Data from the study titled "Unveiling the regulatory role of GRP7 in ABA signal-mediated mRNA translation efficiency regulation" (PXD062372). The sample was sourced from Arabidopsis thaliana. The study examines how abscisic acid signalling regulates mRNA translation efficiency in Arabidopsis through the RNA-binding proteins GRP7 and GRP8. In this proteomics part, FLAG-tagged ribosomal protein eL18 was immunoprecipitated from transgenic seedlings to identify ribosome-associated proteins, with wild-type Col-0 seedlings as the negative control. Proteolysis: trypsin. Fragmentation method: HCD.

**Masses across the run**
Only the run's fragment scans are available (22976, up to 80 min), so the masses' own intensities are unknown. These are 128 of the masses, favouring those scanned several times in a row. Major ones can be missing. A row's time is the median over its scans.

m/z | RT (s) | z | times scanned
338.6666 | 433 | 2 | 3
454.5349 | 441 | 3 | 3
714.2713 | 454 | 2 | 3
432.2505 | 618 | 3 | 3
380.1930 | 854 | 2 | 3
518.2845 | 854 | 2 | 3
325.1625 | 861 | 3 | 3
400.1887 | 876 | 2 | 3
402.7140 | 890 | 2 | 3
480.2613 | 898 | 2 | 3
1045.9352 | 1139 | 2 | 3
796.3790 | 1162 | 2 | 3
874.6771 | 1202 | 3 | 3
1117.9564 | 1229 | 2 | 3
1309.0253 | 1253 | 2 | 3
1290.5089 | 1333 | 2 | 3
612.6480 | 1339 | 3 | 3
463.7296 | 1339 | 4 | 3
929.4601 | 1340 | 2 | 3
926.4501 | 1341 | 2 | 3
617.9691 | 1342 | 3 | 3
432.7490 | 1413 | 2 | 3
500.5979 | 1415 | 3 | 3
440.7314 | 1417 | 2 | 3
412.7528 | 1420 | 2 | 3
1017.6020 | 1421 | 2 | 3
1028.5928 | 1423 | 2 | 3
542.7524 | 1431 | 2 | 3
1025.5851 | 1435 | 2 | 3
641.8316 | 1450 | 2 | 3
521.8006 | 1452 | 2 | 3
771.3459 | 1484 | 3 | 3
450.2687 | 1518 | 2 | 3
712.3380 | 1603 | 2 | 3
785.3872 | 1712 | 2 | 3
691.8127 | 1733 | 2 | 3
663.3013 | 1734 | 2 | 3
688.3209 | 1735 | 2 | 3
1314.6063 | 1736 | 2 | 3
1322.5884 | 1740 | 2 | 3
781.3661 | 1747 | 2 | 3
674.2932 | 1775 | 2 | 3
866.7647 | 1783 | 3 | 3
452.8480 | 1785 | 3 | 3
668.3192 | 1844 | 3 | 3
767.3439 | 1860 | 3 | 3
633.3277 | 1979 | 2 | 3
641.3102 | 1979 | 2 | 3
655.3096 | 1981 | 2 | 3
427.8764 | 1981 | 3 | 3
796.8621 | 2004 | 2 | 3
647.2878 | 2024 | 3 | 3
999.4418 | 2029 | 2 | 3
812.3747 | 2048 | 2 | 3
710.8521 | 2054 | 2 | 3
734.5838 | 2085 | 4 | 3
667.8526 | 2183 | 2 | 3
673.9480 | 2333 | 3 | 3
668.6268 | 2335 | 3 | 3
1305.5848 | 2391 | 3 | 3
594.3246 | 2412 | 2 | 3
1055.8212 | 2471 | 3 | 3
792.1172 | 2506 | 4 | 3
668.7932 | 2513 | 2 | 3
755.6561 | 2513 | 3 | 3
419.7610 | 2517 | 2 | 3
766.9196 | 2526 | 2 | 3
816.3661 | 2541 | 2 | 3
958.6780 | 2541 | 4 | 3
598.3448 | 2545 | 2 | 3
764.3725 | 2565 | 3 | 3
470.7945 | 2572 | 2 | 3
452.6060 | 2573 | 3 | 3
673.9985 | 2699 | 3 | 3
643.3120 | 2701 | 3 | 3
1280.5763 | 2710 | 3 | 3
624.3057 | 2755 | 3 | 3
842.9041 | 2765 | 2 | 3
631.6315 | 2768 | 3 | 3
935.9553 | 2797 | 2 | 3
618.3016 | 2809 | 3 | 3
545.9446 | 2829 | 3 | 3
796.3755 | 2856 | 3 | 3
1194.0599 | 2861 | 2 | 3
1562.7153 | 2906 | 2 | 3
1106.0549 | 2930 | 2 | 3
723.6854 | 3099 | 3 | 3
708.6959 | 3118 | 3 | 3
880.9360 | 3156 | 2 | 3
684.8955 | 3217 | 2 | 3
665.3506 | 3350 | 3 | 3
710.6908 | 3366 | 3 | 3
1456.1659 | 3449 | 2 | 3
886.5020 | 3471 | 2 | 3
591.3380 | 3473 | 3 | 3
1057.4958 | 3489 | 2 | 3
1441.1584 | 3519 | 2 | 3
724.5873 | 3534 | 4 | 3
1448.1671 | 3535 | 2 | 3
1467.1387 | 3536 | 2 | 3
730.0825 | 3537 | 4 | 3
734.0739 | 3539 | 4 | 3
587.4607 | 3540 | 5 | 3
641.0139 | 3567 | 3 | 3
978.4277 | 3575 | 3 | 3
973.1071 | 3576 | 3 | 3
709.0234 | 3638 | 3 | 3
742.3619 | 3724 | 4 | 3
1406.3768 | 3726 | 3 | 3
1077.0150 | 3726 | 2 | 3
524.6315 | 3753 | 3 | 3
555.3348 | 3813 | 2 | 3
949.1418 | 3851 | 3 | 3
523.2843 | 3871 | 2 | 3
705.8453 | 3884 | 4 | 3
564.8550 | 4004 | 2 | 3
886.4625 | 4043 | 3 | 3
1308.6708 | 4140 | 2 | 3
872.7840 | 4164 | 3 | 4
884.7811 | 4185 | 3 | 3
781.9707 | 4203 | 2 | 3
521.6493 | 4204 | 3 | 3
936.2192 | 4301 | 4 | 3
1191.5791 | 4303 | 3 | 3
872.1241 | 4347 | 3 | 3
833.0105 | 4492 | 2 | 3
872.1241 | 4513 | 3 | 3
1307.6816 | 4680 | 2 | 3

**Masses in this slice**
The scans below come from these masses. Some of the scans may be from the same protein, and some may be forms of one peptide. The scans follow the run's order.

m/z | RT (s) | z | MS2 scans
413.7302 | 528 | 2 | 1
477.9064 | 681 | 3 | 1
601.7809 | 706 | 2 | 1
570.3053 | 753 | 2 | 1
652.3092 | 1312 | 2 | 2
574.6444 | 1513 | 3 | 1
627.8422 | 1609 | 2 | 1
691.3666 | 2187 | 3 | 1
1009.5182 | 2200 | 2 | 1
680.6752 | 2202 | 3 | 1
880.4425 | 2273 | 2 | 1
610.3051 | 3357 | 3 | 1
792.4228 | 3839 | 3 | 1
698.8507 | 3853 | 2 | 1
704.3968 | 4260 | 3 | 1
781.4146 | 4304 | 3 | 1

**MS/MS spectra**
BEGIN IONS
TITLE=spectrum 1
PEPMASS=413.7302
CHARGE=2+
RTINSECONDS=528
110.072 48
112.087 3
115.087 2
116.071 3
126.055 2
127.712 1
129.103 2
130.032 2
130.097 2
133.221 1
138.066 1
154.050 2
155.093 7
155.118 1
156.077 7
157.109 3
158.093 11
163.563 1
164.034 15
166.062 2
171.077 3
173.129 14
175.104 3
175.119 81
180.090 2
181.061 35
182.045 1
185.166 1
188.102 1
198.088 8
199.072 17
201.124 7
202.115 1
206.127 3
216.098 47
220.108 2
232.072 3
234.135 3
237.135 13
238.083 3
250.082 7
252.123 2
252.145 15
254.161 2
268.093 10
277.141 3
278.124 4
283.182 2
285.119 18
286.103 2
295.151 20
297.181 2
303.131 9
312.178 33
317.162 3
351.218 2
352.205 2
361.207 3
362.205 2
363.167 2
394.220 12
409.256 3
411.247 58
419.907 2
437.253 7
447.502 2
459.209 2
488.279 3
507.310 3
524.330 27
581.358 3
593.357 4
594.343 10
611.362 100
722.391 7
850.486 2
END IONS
Likeliest peptide: NTSLVHR
Probability: 0.98
Peaks accounted for: y1 (175.119); y2 (312.178); y3 (411.247); y4 (524.330); y5 (611.362); b2 (216.098); b3 (303.131); y1-H2O (157.109); y1-NH3 (158.093); y2-NH3 (295.151); y3-NH3 (394.220); y4-NH3 (507.310); y5-H2O (593.357); y5-H2O^2+ (297.181); b2-H2O (198.088); b2-NH3 (199.072); b3-H2O (285.119); b3-NH3 (286.103); a2 (188.102); int SL-CO (173.129); int SL (201.124); int VH (237.135); int SLVH (437.253); Imm-H (110.072); Imm-R-NH3 (112.087)

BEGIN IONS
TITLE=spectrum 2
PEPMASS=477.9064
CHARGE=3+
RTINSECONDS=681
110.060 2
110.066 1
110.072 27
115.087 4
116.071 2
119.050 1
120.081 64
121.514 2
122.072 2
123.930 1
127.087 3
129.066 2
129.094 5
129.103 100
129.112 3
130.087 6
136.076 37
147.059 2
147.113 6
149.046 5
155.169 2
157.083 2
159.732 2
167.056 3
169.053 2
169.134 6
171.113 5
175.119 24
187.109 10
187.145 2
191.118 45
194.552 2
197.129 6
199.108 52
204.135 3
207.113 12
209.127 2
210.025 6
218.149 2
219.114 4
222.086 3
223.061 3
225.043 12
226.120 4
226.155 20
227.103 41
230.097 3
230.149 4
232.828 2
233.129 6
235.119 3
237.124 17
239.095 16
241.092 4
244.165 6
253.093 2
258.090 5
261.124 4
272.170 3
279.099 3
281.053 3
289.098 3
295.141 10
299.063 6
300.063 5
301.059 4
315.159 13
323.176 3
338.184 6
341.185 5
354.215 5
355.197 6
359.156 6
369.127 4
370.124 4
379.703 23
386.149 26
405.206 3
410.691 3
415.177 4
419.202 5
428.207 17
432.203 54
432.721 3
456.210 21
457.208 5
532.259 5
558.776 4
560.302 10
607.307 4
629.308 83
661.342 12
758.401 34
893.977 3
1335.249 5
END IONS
Likeliest peptide: AFPKDDPTKPC[Carbamidomethyl]R
Probability: 0.99
Peaks accounted for: y1 (175.119); y3 (432.203); y4 (560.302); y5 (661.342); y6 (758.401); y6^2+ (379.703); y9^2+ (558.776); y10^2+ (607.307); y10^3+ (405.206); b2 (219.114); b11^2+ (629.308); y3-NH3 (415.177); y7-H2O^2+ (428.207); a2 (191.118); int PKD (341.185); int KDD (359.156); int PKDD (456.210); Imm-F (120.081); Imm-R (129.112)

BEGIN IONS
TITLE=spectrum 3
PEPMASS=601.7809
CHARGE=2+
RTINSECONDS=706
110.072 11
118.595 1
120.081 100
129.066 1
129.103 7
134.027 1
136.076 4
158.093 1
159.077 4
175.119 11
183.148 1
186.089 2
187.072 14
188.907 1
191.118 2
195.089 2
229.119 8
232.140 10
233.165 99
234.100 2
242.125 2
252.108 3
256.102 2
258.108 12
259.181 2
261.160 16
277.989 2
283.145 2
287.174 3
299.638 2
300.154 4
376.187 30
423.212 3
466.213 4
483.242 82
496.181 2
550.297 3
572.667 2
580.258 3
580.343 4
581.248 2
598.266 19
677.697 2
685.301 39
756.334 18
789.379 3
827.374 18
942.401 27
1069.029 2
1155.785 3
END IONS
Likeliest peptide: FIDAASN[Deamidated]GGHGR
Probability: 0.99
Peaks accounted for: y1 (175.119); y2 (232.140); y5 (483.242); y6 (598.266); y6^2+ (299.638); y7 (685.301); y8 (756.334); y9 (827.374); y10 (942.401); b2 (261.160); b3 (376.187); y1-NH3 (158.093); y5-NH3 (466.213); y6-NH3 (581.248); a2 (233.165); int AS (159.077); int DA (187.072); int GH (195.089); int ID (229.119); int GGH (252.108); int DAA (258.108); int IDA (300.154); Imm-H (110.072); Imm-F (120.081)

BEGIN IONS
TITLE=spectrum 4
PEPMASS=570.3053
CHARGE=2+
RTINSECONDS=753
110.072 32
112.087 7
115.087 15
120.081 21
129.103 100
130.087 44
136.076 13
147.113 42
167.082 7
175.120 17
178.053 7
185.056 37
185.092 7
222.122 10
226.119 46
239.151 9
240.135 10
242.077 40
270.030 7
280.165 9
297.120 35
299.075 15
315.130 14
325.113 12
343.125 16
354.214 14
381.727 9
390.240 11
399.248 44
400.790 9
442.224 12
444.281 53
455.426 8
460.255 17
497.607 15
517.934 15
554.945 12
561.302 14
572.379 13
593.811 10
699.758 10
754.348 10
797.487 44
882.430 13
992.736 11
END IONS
Likeliest peptide: SN[Ammonia-loss]GTPQKPSLK
Probability: 0.75
Peaks accounted for: y1 (147.113); y4 (444.281); y5 (572.379); y7 (797.487); y7^2+ (399.248); b2 (185.056); b3 (242.077); b4 (343.125); y1-H2O (129.103); y1-NH3 (130.087); y7-H2O^2+ (390.240); b4-H2O (325.113); a4 (315.130); precursor-H2O^2+ (561.302); int PS-H2O (167.082); int PS (185.092); int PQ (226.119); int PQK (354.214)

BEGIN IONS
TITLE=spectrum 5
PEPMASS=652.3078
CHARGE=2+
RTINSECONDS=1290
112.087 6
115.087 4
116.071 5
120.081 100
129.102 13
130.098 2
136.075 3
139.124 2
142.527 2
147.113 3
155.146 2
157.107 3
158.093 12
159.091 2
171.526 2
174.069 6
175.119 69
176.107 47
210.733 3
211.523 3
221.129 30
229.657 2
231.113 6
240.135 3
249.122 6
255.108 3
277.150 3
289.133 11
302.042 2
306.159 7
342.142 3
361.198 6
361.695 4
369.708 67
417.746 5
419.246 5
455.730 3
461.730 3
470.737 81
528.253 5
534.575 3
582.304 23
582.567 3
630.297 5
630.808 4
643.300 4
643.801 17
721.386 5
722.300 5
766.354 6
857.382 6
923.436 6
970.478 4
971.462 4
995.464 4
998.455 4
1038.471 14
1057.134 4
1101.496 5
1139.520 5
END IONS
Likeliest peptide: FTDSDRYIMR
Probability: 0.99
Peaks accounted for: y1 (175.119); y2 (306.159); y3 (419.246); y4 (582.304); y5^2+ (369.708); y7^2+ (470.737); y8^2+ (528.253); b2 (249.122); b6 (722.300); b8 (998.455); y1-H2O (157.107); y1-NH3 (158.093); y2-NH3 (289.133); y5-NH3 (721.386); y5-NH3^2+ (361.198); y7-NH3 (923.436); y7-H2O^2+ (461.730); y8-NH3 (1038.471); y9-NH3 (1139.520); b2-H2O (231.113); a2 (221.129); precursor-H2O^2+ (643.300); precursor-NH3^2+ (643.801); Imm-R-NH3 (112.087); Imm-F (120.081); Imm-Y (136.075)

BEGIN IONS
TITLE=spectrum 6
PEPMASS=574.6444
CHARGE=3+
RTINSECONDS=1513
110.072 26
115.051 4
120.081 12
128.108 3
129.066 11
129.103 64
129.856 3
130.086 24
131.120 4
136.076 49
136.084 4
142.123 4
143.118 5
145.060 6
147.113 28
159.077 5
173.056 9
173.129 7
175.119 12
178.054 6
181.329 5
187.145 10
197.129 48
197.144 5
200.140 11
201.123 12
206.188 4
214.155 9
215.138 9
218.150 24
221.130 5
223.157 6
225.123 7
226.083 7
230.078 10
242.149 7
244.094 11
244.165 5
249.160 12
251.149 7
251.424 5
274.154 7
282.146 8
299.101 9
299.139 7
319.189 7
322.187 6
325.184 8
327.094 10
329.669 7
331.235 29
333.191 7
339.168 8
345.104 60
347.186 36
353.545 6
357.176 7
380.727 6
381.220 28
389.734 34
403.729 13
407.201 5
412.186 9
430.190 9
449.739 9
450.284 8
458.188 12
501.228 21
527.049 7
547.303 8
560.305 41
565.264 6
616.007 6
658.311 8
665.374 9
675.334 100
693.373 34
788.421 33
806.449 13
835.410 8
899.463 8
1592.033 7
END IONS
Likeliest peptide: KAHLNEIQIN[Deamidated]GGDIAK
Probability: 0.90
Peaks accounted for: y1 (147.113); y2 (218.150); y3 (331.235); y6 (560.305); y7 (675.334); y8 (788.421); b2 (200.140); b4 (450.284); b6 (693.373); b6^2+ (347.186); b7 (806.449); b7^2+ (403.729); y1-H2O (129.103); y1-NH3 (130.086); y2-NH3 (201.123); y7-NH3 (658.311); y9-NH3 (899.463); y9-H2O^2+ (449.739); b3-H2O (319.189); b5-NH3 (547.303); b5-NH3^2+ (274.154); a6 (665.374); int GG (115.051); int N[Deamidated]G-CO (145.060); int N[Deamidated]G (173.056); int IQ-CO (214.155); int HL-CO (223.157); int NE-H2O (226.083); int N[Deamidated]GG (230.078); int IQ (242.149); int NE (244.094); int HL (251.149); int AHL (322.187); int LNE-H2O (339.168); int N[Deamidated]GGD (345.104); int LNE (357.176); Imm-H (110.072)

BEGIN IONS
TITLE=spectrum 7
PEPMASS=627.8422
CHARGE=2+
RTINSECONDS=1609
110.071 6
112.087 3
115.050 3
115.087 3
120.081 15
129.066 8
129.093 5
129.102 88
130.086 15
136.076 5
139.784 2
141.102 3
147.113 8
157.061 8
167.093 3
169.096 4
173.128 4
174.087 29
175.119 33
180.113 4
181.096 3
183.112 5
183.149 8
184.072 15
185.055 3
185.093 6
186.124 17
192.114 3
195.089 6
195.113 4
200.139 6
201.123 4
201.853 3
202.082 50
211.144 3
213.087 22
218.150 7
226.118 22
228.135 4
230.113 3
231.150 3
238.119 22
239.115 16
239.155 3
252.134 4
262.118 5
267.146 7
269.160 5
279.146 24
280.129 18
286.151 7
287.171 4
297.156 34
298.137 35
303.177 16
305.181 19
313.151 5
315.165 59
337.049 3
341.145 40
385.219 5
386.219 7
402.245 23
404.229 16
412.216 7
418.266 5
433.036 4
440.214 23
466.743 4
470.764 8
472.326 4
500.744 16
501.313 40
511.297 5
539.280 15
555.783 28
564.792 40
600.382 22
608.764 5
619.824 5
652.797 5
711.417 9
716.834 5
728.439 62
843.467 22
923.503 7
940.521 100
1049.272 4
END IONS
Likeliest peptide: NSLPDQVVVQR
Probability: 0.99
Peaks accounted for: y1 (175.119); y2 (303.177); y3 (402.245); y4 (501.313); y5 (600.382); y6 (728.439); y7 (843.467); y8 (940.521); y8^2+ (470.764); b2 (202.082); b3 (315.165); b4 (412.216); y2-NH3 (286.151); y3-NH3 (385.219); y6-NH3 (711.417); b2-H2O (184.072); b2-NH3 (185.055); b3-H2O (297.156); b3-NH3 (298.137); a2 (174.087); a3 (287.171); int SL-CO (173.128); int SL-H2O (183.112); int LP-CO (183.149); int PD-CO (185.093); int QV-CO (200.139); int SL (201.123); int LP (211.144); int PD (213.087); int QV (228.135); int PDQ (341.145); int PDQV (440.214); int PDQVV (539.280); Imm-R-NH3 (112.087)

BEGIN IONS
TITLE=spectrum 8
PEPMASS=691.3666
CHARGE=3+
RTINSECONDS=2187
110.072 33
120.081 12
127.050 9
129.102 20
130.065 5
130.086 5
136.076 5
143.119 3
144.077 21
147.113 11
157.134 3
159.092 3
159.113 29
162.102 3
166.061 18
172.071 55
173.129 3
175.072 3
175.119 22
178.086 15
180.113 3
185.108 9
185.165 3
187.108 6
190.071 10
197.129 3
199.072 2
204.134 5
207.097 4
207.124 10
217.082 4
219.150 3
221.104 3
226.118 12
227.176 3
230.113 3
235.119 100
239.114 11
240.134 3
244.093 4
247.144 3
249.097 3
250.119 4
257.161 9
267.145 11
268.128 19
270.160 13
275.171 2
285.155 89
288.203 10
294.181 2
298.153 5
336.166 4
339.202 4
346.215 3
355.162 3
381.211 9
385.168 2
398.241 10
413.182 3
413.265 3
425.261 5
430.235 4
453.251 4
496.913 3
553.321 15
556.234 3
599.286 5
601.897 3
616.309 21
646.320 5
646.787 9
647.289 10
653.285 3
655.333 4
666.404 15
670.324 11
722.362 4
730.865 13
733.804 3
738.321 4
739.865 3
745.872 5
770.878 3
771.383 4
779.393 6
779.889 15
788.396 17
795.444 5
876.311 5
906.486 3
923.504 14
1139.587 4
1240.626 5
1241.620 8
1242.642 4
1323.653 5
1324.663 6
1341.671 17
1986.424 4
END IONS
Likeliest peptide: NGLLVPHTTTDQELQHLR
Probability: 0.99
Peaks accounted for: y1 (175.119); y2 (288.203); y3 (425.261); y4 (553.321); y5 (666.404); y6 (795.444); y7 (923.504); y9 (1139.587); y10 (1240.626); y11 (1341.671); y12^2+ (739.865); y13^2+ (788.396); b2 (172.071); b3 (285.155); b4 (398.241); y7-NH3 (906.486); y7-H2O^2+ (453.251); y11-H2O (1323.653); y12-H2O^2+ (730.865); y13-H2O^2+ (779.393); y13-NH3^2+ (779.889); b3-H2O (267.145); b3-NH3 (268.128); b4-NH3 (381.211); a2 (144.077); a3 (257.161); int VP (197.129); int TD-H2O (199.072); int PH-CO (207.124); int TD (217.082); int HT-H2O (221.104); int LL (227.176); int PH (235.119); int HT (239.114); int DQ (244.093); int PHT (336.166); int PHTTTD (653.285); Imm-H (110.072); y10 M+1 (1241.620); y11-H2O M+1 (1324.663)

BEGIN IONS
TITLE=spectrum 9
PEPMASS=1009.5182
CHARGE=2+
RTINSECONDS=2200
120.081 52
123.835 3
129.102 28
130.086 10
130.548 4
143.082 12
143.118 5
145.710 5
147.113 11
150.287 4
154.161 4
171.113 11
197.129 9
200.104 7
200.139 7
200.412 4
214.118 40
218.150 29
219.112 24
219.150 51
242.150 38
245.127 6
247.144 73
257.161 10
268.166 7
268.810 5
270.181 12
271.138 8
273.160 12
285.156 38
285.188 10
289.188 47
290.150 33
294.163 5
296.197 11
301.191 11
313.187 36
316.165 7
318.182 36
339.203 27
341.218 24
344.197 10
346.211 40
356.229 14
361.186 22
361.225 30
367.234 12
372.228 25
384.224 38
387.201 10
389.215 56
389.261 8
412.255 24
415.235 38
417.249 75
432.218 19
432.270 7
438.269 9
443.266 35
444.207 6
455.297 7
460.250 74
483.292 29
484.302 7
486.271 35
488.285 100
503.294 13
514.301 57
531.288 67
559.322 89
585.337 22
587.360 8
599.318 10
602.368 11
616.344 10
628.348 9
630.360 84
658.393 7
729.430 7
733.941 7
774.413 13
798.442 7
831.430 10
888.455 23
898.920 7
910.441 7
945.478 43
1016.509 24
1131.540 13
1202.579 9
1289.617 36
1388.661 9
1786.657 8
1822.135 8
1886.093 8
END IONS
Likeliest peptide: FVVAAAAVSADAGGGSAQAGAAAK
Probability: 0.99
Peaks accounted for: y1 (147.113); y2 (218.150); y3 (289.188); y7 (616.344); y9 (774.413); y10 (831.430); y11 (888.455); y12 (945.478); y13 (1016.509); y14 (1131.540); y15 (1202.579); y16 (1289.617); y17 (1388.661); b2 (247.144); b3 (346.211); b4 (417.249); b5 (488.285); b6 (559.322); b7 (630.360); b8 (729.430); y1-H2O (129.102); y1-NH3 (130.086); y2-H2O (200.139); y7-NH3 (599.318); b9-H2O (798.442); a2 (219.150); a7 (602.368); int AA (143.082); int VA-CO (143.118); int VA (171.113); int AQ (200.104); int AAA (214.118); int VAA (242.150); int VVA (270.181); int AQA (271.138); int AAAA (285.156); int VAAA (313.187); int VVAA (341.218); Imm-F (120.081)

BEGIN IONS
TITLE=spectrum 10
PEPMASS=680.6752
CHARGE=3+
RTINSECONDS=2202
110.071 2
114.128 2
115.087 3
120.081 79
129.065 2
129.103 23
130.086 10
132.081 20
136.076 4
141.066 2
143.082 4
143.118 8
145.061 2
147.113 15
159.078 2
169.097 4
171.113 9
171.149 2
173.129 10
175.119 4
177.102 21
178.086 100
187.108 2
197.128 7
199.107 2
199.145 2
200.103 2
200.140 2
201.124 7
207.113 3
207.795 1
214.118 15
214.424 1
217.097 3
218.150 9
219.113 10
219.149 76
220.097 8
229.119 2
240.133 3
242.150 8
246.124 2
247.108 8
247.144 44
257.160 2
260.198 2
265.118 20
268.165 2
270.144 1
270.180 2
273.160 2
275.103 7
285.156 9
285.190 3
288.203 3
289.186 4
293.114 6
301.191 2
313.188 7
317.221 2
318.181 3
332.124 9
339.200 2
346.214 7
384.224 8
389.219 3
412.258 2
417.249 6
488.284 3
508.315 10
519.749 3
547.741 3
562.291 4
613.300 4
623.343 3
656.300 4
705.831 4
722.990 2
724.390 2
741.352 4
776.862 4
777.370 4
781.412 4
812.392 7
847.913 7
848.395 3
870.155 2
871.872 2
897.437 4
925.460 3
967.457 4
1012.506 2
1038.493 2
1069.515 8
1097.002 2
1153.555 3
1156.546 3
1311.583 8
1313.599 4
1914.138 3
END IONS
Likeliest peptide: none found

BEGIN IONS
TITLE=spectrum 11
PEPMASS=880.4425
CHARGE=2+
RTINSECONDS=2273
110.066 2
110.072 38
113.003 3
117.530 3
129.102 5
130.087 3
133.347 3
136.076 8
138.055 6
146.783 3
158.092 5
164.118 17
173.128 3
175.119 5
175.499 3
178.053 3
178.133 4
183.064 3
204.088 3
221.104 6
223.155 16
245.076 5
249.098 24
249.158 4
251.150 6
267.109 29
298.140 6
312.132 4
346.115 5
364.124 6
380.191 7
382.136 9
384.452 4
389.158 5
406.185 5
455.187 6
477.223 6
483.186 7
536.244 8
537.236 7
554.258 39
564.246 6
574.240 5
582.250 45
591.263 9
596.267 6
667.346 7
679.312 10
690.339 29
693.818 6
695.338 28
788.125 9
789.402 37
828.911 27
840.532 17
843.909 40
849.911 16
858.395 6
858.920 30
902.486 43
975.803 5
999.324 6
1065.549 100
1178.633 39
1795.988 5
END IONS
Likeliest peptide: VTDEHIYLVVNAGC[Propionamide]R
Probability: 0.75
Peaks accounted for: y1 (175.119); y3 (406.185); y4 (477.223); y5 (591.263); y6 (690.339); y7 (789.402); y8 (902.486); y9 (1065.549); y10 (1178.633); b5 (582.250); b6 (695.338); b7 (858.395); y1-NH3 (158.092); y3-NH3 (389.158); y5-NH3 (574.240); b3-H2O (298.140); b5-H2O (564.246); a2 (173.128); a5 (554.258); int HI-CO (223.155); int DE (245.076); int EH-H2O (249.098); int HI (251.150); int EH (267.109); int DEH-H2O (364.124); int EHI (380.191); int DEH (382.136); int TDEH (483.186); Imm-H (110.072); Imm-Y (136.076)

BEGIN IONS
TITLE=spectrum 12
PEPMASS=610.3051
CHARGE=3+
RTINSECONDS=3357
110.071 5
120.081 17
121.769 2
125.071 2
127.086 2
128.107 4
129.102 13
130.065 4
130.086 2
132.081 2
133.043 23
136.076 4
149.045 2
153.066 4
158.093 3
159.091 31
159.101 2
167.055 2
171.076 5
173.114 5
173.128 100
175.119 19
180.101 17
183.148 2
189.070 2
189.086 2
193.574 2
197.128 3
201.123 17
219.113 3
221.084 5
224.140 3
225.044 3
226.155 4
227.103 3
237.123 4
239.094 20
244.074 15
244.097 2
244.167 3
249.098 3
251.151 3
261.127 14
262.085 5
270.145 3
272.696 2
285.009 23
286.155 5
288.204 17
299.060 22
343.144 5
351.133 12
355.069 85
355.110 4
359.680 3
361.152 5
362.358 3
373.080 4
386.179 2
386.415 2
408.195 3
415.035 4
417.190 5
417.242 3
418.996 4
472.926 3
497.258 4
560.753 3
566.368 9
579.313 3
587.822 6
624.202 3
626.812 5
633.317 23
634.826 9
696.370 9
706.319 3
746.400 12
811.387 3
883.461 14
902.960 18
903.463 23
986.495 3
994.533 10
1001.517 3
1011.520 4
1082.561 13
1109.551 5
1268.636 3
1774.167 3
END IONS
Likeliest peptide: SLC[Carbamidomethyl]TVWAQHLSEELR
Probability: 0.99
Peaks accounted for: y1 (175.119); y2 (288.204); y3 (417.242); y5 (633.317); y6 (746.400); y7 (883.461); y8 (1011.520); y9 (1082.561); y10 (1268.636); y10^2+ (634.826); b2 (201.123); b3 (361.152); y1-NH3 (158.093); y8-H2O^2+ (497.258); b3-H2O (343.144); a2 (173.128); int WAQ (386.179); Imm-H (110.071); Imm-C(cam) (133.043); Imm-W (159.091)

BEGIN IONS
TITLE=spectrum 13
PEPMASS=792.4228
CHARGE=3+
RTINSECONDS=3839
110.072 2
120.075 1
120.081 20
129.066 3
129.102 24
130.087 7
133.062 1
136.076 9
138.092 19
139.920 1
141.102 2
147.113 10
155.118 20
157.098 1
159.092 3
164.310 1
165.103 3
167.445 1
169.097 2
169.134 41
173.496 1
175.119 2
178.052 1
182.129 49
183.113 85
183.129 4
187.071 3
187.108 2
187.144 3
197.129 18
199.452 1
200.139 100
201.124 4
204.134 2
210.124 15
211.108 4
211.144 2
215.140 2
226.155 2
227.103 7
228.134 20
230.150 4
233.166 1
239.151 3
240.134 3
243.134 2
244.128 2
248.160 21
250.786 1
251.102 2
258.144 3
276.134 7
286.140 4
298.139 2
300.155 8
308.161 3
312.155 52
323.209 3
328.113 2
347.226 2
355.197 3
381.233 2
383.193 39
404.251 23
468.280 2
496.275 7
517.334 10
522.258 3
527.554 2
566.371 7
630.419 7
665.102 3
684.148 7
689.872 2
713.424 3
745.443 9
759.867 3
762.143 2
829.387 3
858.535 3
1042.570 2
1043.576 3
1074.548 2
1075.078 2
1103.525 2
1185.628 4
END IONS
Likeliest peptide: QVPVDAIFQKDEM[Oxidation]IDIIGVTK
Probability: 0.90
Peaks accounted for: y1 (147.113); y2 (248.160); y3 (347.226); y4 (404.251); y5 (517.334); y6 (630.419); y7 (745.443); y8 (858.535); y19^2+ (1074.548); b2 (228.134); y1-H2O (129.102); y1-NH3 (130.087); y2-H2O (230.150); y11-CH4SO (1185.628); y19-CH4SO^2+ (1042.570); b2-H2O (210.124); b2-NH3 (211.108); b3-NH3 (308.161); b5-NH3 (522.258); a2 (200.139); int GVT-H2O (240.134); int GVT (258.144); int VDA (286.140); int DAI (300.155); int PVD (312.155); int PVDA (383.193); int PVDAI (496.275); Imm-F (120.081)

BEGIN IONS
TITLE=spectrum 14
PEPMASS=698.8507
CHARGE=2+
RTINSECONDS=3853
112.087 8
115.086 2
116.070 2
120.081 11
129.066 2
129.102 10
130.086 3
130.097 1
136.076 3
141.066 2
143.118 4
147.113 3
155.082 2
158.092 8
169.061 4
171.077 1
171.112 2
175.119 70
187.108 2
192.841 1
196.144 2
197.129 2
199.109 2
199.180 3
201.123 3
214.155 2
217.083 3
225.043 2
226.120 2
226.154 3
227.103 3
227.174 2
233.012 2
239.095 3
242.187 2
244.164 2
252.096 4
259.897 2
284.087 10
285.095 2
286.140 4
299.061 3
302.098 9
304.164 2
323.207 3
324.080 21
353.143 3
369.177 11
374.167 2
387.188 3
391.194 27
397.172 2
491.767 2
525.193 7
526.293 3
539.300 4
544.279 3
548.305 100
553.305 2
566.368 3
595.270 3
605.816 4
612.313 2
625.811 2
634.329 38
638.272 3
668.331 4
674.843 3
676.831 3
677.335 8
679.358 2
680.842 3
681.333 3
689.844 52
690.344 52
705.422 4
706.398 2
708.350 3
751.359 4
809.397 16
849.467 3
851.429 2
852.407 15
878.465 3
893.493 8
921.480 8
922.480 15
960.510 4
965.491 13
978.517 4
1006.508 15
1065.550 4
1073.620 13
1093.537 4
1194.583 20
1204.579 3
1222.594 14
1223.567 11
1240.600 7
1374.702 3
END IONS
Likeliest peptide: EGDILTLLESER + a sodium ion in place of a proton (+21.982 Da) (site open)
Probability: 0.40
Peaks accounted for: y1 (175.119); y2 (304.164); y3 (391.194); y9 (1073.620); y10^2+ (605.816); y11^2+ (634.329); b3 (324.080); b9 (1006.508); b10 (1093.537); y1-NH3 (158.092); y3-NH3 (374.167); y11-NH3^2+ (625.811); b2-H2O (169.061); b11-H2O (1204.579); a9 (978.517); a10 (1065.550); precursor-H2O^2+ (689.844); precursor-NH3^2+ (690.344); int IL-CO (199.180); int ES (217.083); int IL (227.174); Imm-R-NH3 (112.087)

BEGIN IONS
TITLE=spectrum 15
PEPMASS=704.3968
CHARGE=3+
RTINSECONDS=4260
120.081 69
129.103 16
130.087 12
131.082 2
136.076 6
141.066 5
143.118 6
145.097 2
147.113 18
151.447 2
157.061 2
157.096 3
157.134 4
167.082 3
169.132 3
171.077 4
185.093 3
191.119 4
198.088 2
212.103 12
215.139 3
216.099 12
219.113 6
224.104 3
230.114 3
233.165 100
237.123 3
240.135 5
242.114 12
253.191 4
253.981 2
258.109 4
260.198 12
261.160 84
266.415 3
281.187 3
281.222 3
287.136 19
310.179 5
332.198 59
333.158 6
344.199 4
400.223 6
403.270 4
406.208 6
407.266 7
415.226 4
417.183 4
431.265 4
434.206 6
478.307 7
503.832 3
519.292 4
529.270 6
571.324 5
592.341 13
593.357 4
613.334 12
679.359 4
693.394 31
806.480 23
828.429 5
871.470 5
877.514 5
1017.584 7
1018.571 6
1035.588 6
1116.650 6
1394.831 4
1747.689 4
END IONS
Likeliest peptide: LFAVGTTSSLVGTAITNAFIK
Probability: 0.99
Peaks accounted for: y1 (147.113); y2 (260.198); y3 (407.266); y4 (478.307); y5 (592.341); y6 (693.394); y7 (806.480); y8 (877.514); y10 (1035.588); b2 (261.160); b3 (332.198); b4 (431.265); y1-H2O (129.103); y1-NH3 (130.087); y10-H2O (1017.584); y10-NH3 (1018.571); y11-H2O (1116.650); b6-H2O (571.324); a2 (233.165); a4 (403.270); int VG (157.096); int FA-CO (191.119); int TN-H2O (198.088); int GTA-H2O (212.103); int IT (215.139); int TN (216.099); int FA (219.113); int GTA (230.114); int TNA (287.136); int NAF (333.158); int AITN (400.223); int TNAF (434.206); Imm-F (120.081)

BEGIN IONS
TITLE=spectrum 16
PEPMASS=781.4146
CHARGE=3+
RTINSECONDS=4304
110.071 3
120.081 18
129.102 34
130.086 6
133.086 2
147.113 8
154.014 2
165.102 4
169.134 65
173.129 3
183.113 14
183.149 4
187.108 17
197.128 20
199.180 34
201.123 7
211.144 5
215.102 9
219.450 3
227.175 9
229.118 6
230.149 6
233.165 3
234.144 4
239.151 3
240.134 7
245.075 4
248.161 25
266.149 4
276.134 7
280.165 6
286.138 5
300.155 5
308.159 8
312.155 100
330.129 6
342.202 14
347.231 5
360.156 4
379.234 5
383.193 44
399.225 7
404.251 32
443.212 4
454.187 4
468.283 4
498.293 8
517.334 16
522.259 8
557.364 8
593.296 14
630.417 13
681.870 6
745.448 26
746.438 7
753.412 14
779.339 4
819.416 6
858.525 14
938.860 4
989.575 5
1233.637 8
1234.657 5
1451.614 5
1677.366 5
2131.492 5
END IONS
Compared with scan 13, the neutral mass is about 33.02 Da lighter. Recurring here: that scan's y1, y2, y3, y4, y5, y6, y7 and y8.
Likeliest peptide: [Gln->pyro-Glu]-QVPVDAIFQKDEMIDIIGVTK
Probability: 0.99
Peaks accounted for: y1 (147.113); y2 (248.161); y3 (347.231); y4 (404.251); y5 (517.334); y6 (630.417); y7 (745.448); y8 (858.525); y9 (989.575); y11 (1233.637); b3 (308.159); b5 (522.259); b6 (593.296); y1-H2O (129.102); y1-NH3 (130.086); y2-H2O (230.149); a2 (183.113); a3 (280.165); int VDA (286.138); int DAI (300.155); int PVD (312.155); int IDI (342.202); int PVDA (383.193); int VDAI (399.225); Imm-F (120.081)

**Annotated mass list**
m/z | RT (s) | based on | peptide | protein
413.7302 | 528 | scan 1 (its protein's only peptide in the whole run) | NTSLVHR | beta-fructofuranosidase (A0A7G2DT37) (rests on one peptide)
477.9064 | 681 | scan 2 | AFPKDDPTKPC[Carbamidomethyl]R | ARP2
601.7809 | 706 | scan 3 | FIDAASN[Deamidated]GGHGR | ARP2
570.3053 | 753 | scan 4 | SN[Ammonia-loss]GTPQKPSLK (uncertain) | RHM1, if the peptide is right
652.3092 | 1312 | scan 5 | FTDSDRYIMR | RPS28A
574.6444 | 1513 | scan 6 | KAHLNEIQIN[Deamidated]GGDIAK | ARP2
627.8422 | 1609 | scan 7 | NSLPDQVVVQR | EIF6-2
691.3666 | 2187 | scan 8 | NGLLVPHTTTDQELQHLR | EIF6-2
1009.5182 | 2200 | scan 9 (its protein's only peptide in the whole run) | FVVAAAAVSADAGGGSAQAGAAAK | RPP0C (rests on one peptide)
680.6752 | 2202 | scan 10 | unlabelled | -
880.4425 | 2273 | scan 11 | VTDEHIYLVVNAGC[Propionamide]R (uncertain) | GDCST, if the peptide is right
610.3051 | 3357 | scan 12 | SLC[Carbamidomethyl]TVWAQHLSEELR | ARP2
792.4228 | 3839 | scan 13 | QVPVDAIFQKDEM[Oxidation]IDIIGVTK | ARP2
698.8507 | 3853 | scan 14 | EGDILTLLESER with a sodium ion in place of a proton (+21.982 Da) (unlocalised) (only a guess) | RPS28A, if the peptide is right
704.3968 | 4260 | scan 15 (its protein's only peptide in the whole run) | LFAVGTTSSLVGTAITNAFIK | RER4 (rests on one peptide)
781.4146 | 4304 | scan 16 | [Gln->pyro-Glu]-QVPVDAIFQKDEMIDIIGVTK | ARP2

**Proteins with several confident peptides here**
- Scans 2, 3, 6, 12, 13 and 16: 5 peptides of Large ribosomal subunit protein uL3y (ARP2, P22738). These scans cover residues 31-42, 101-115, 178-193, 205-225 and 362-373 of its 390 residues.
- Scans 7 and 8: 2 peptides of Eukaryotic translation initiation factor 6-2 (EIF6-2, Q9M060). These scans cover residues 68-96 of its 245 residues.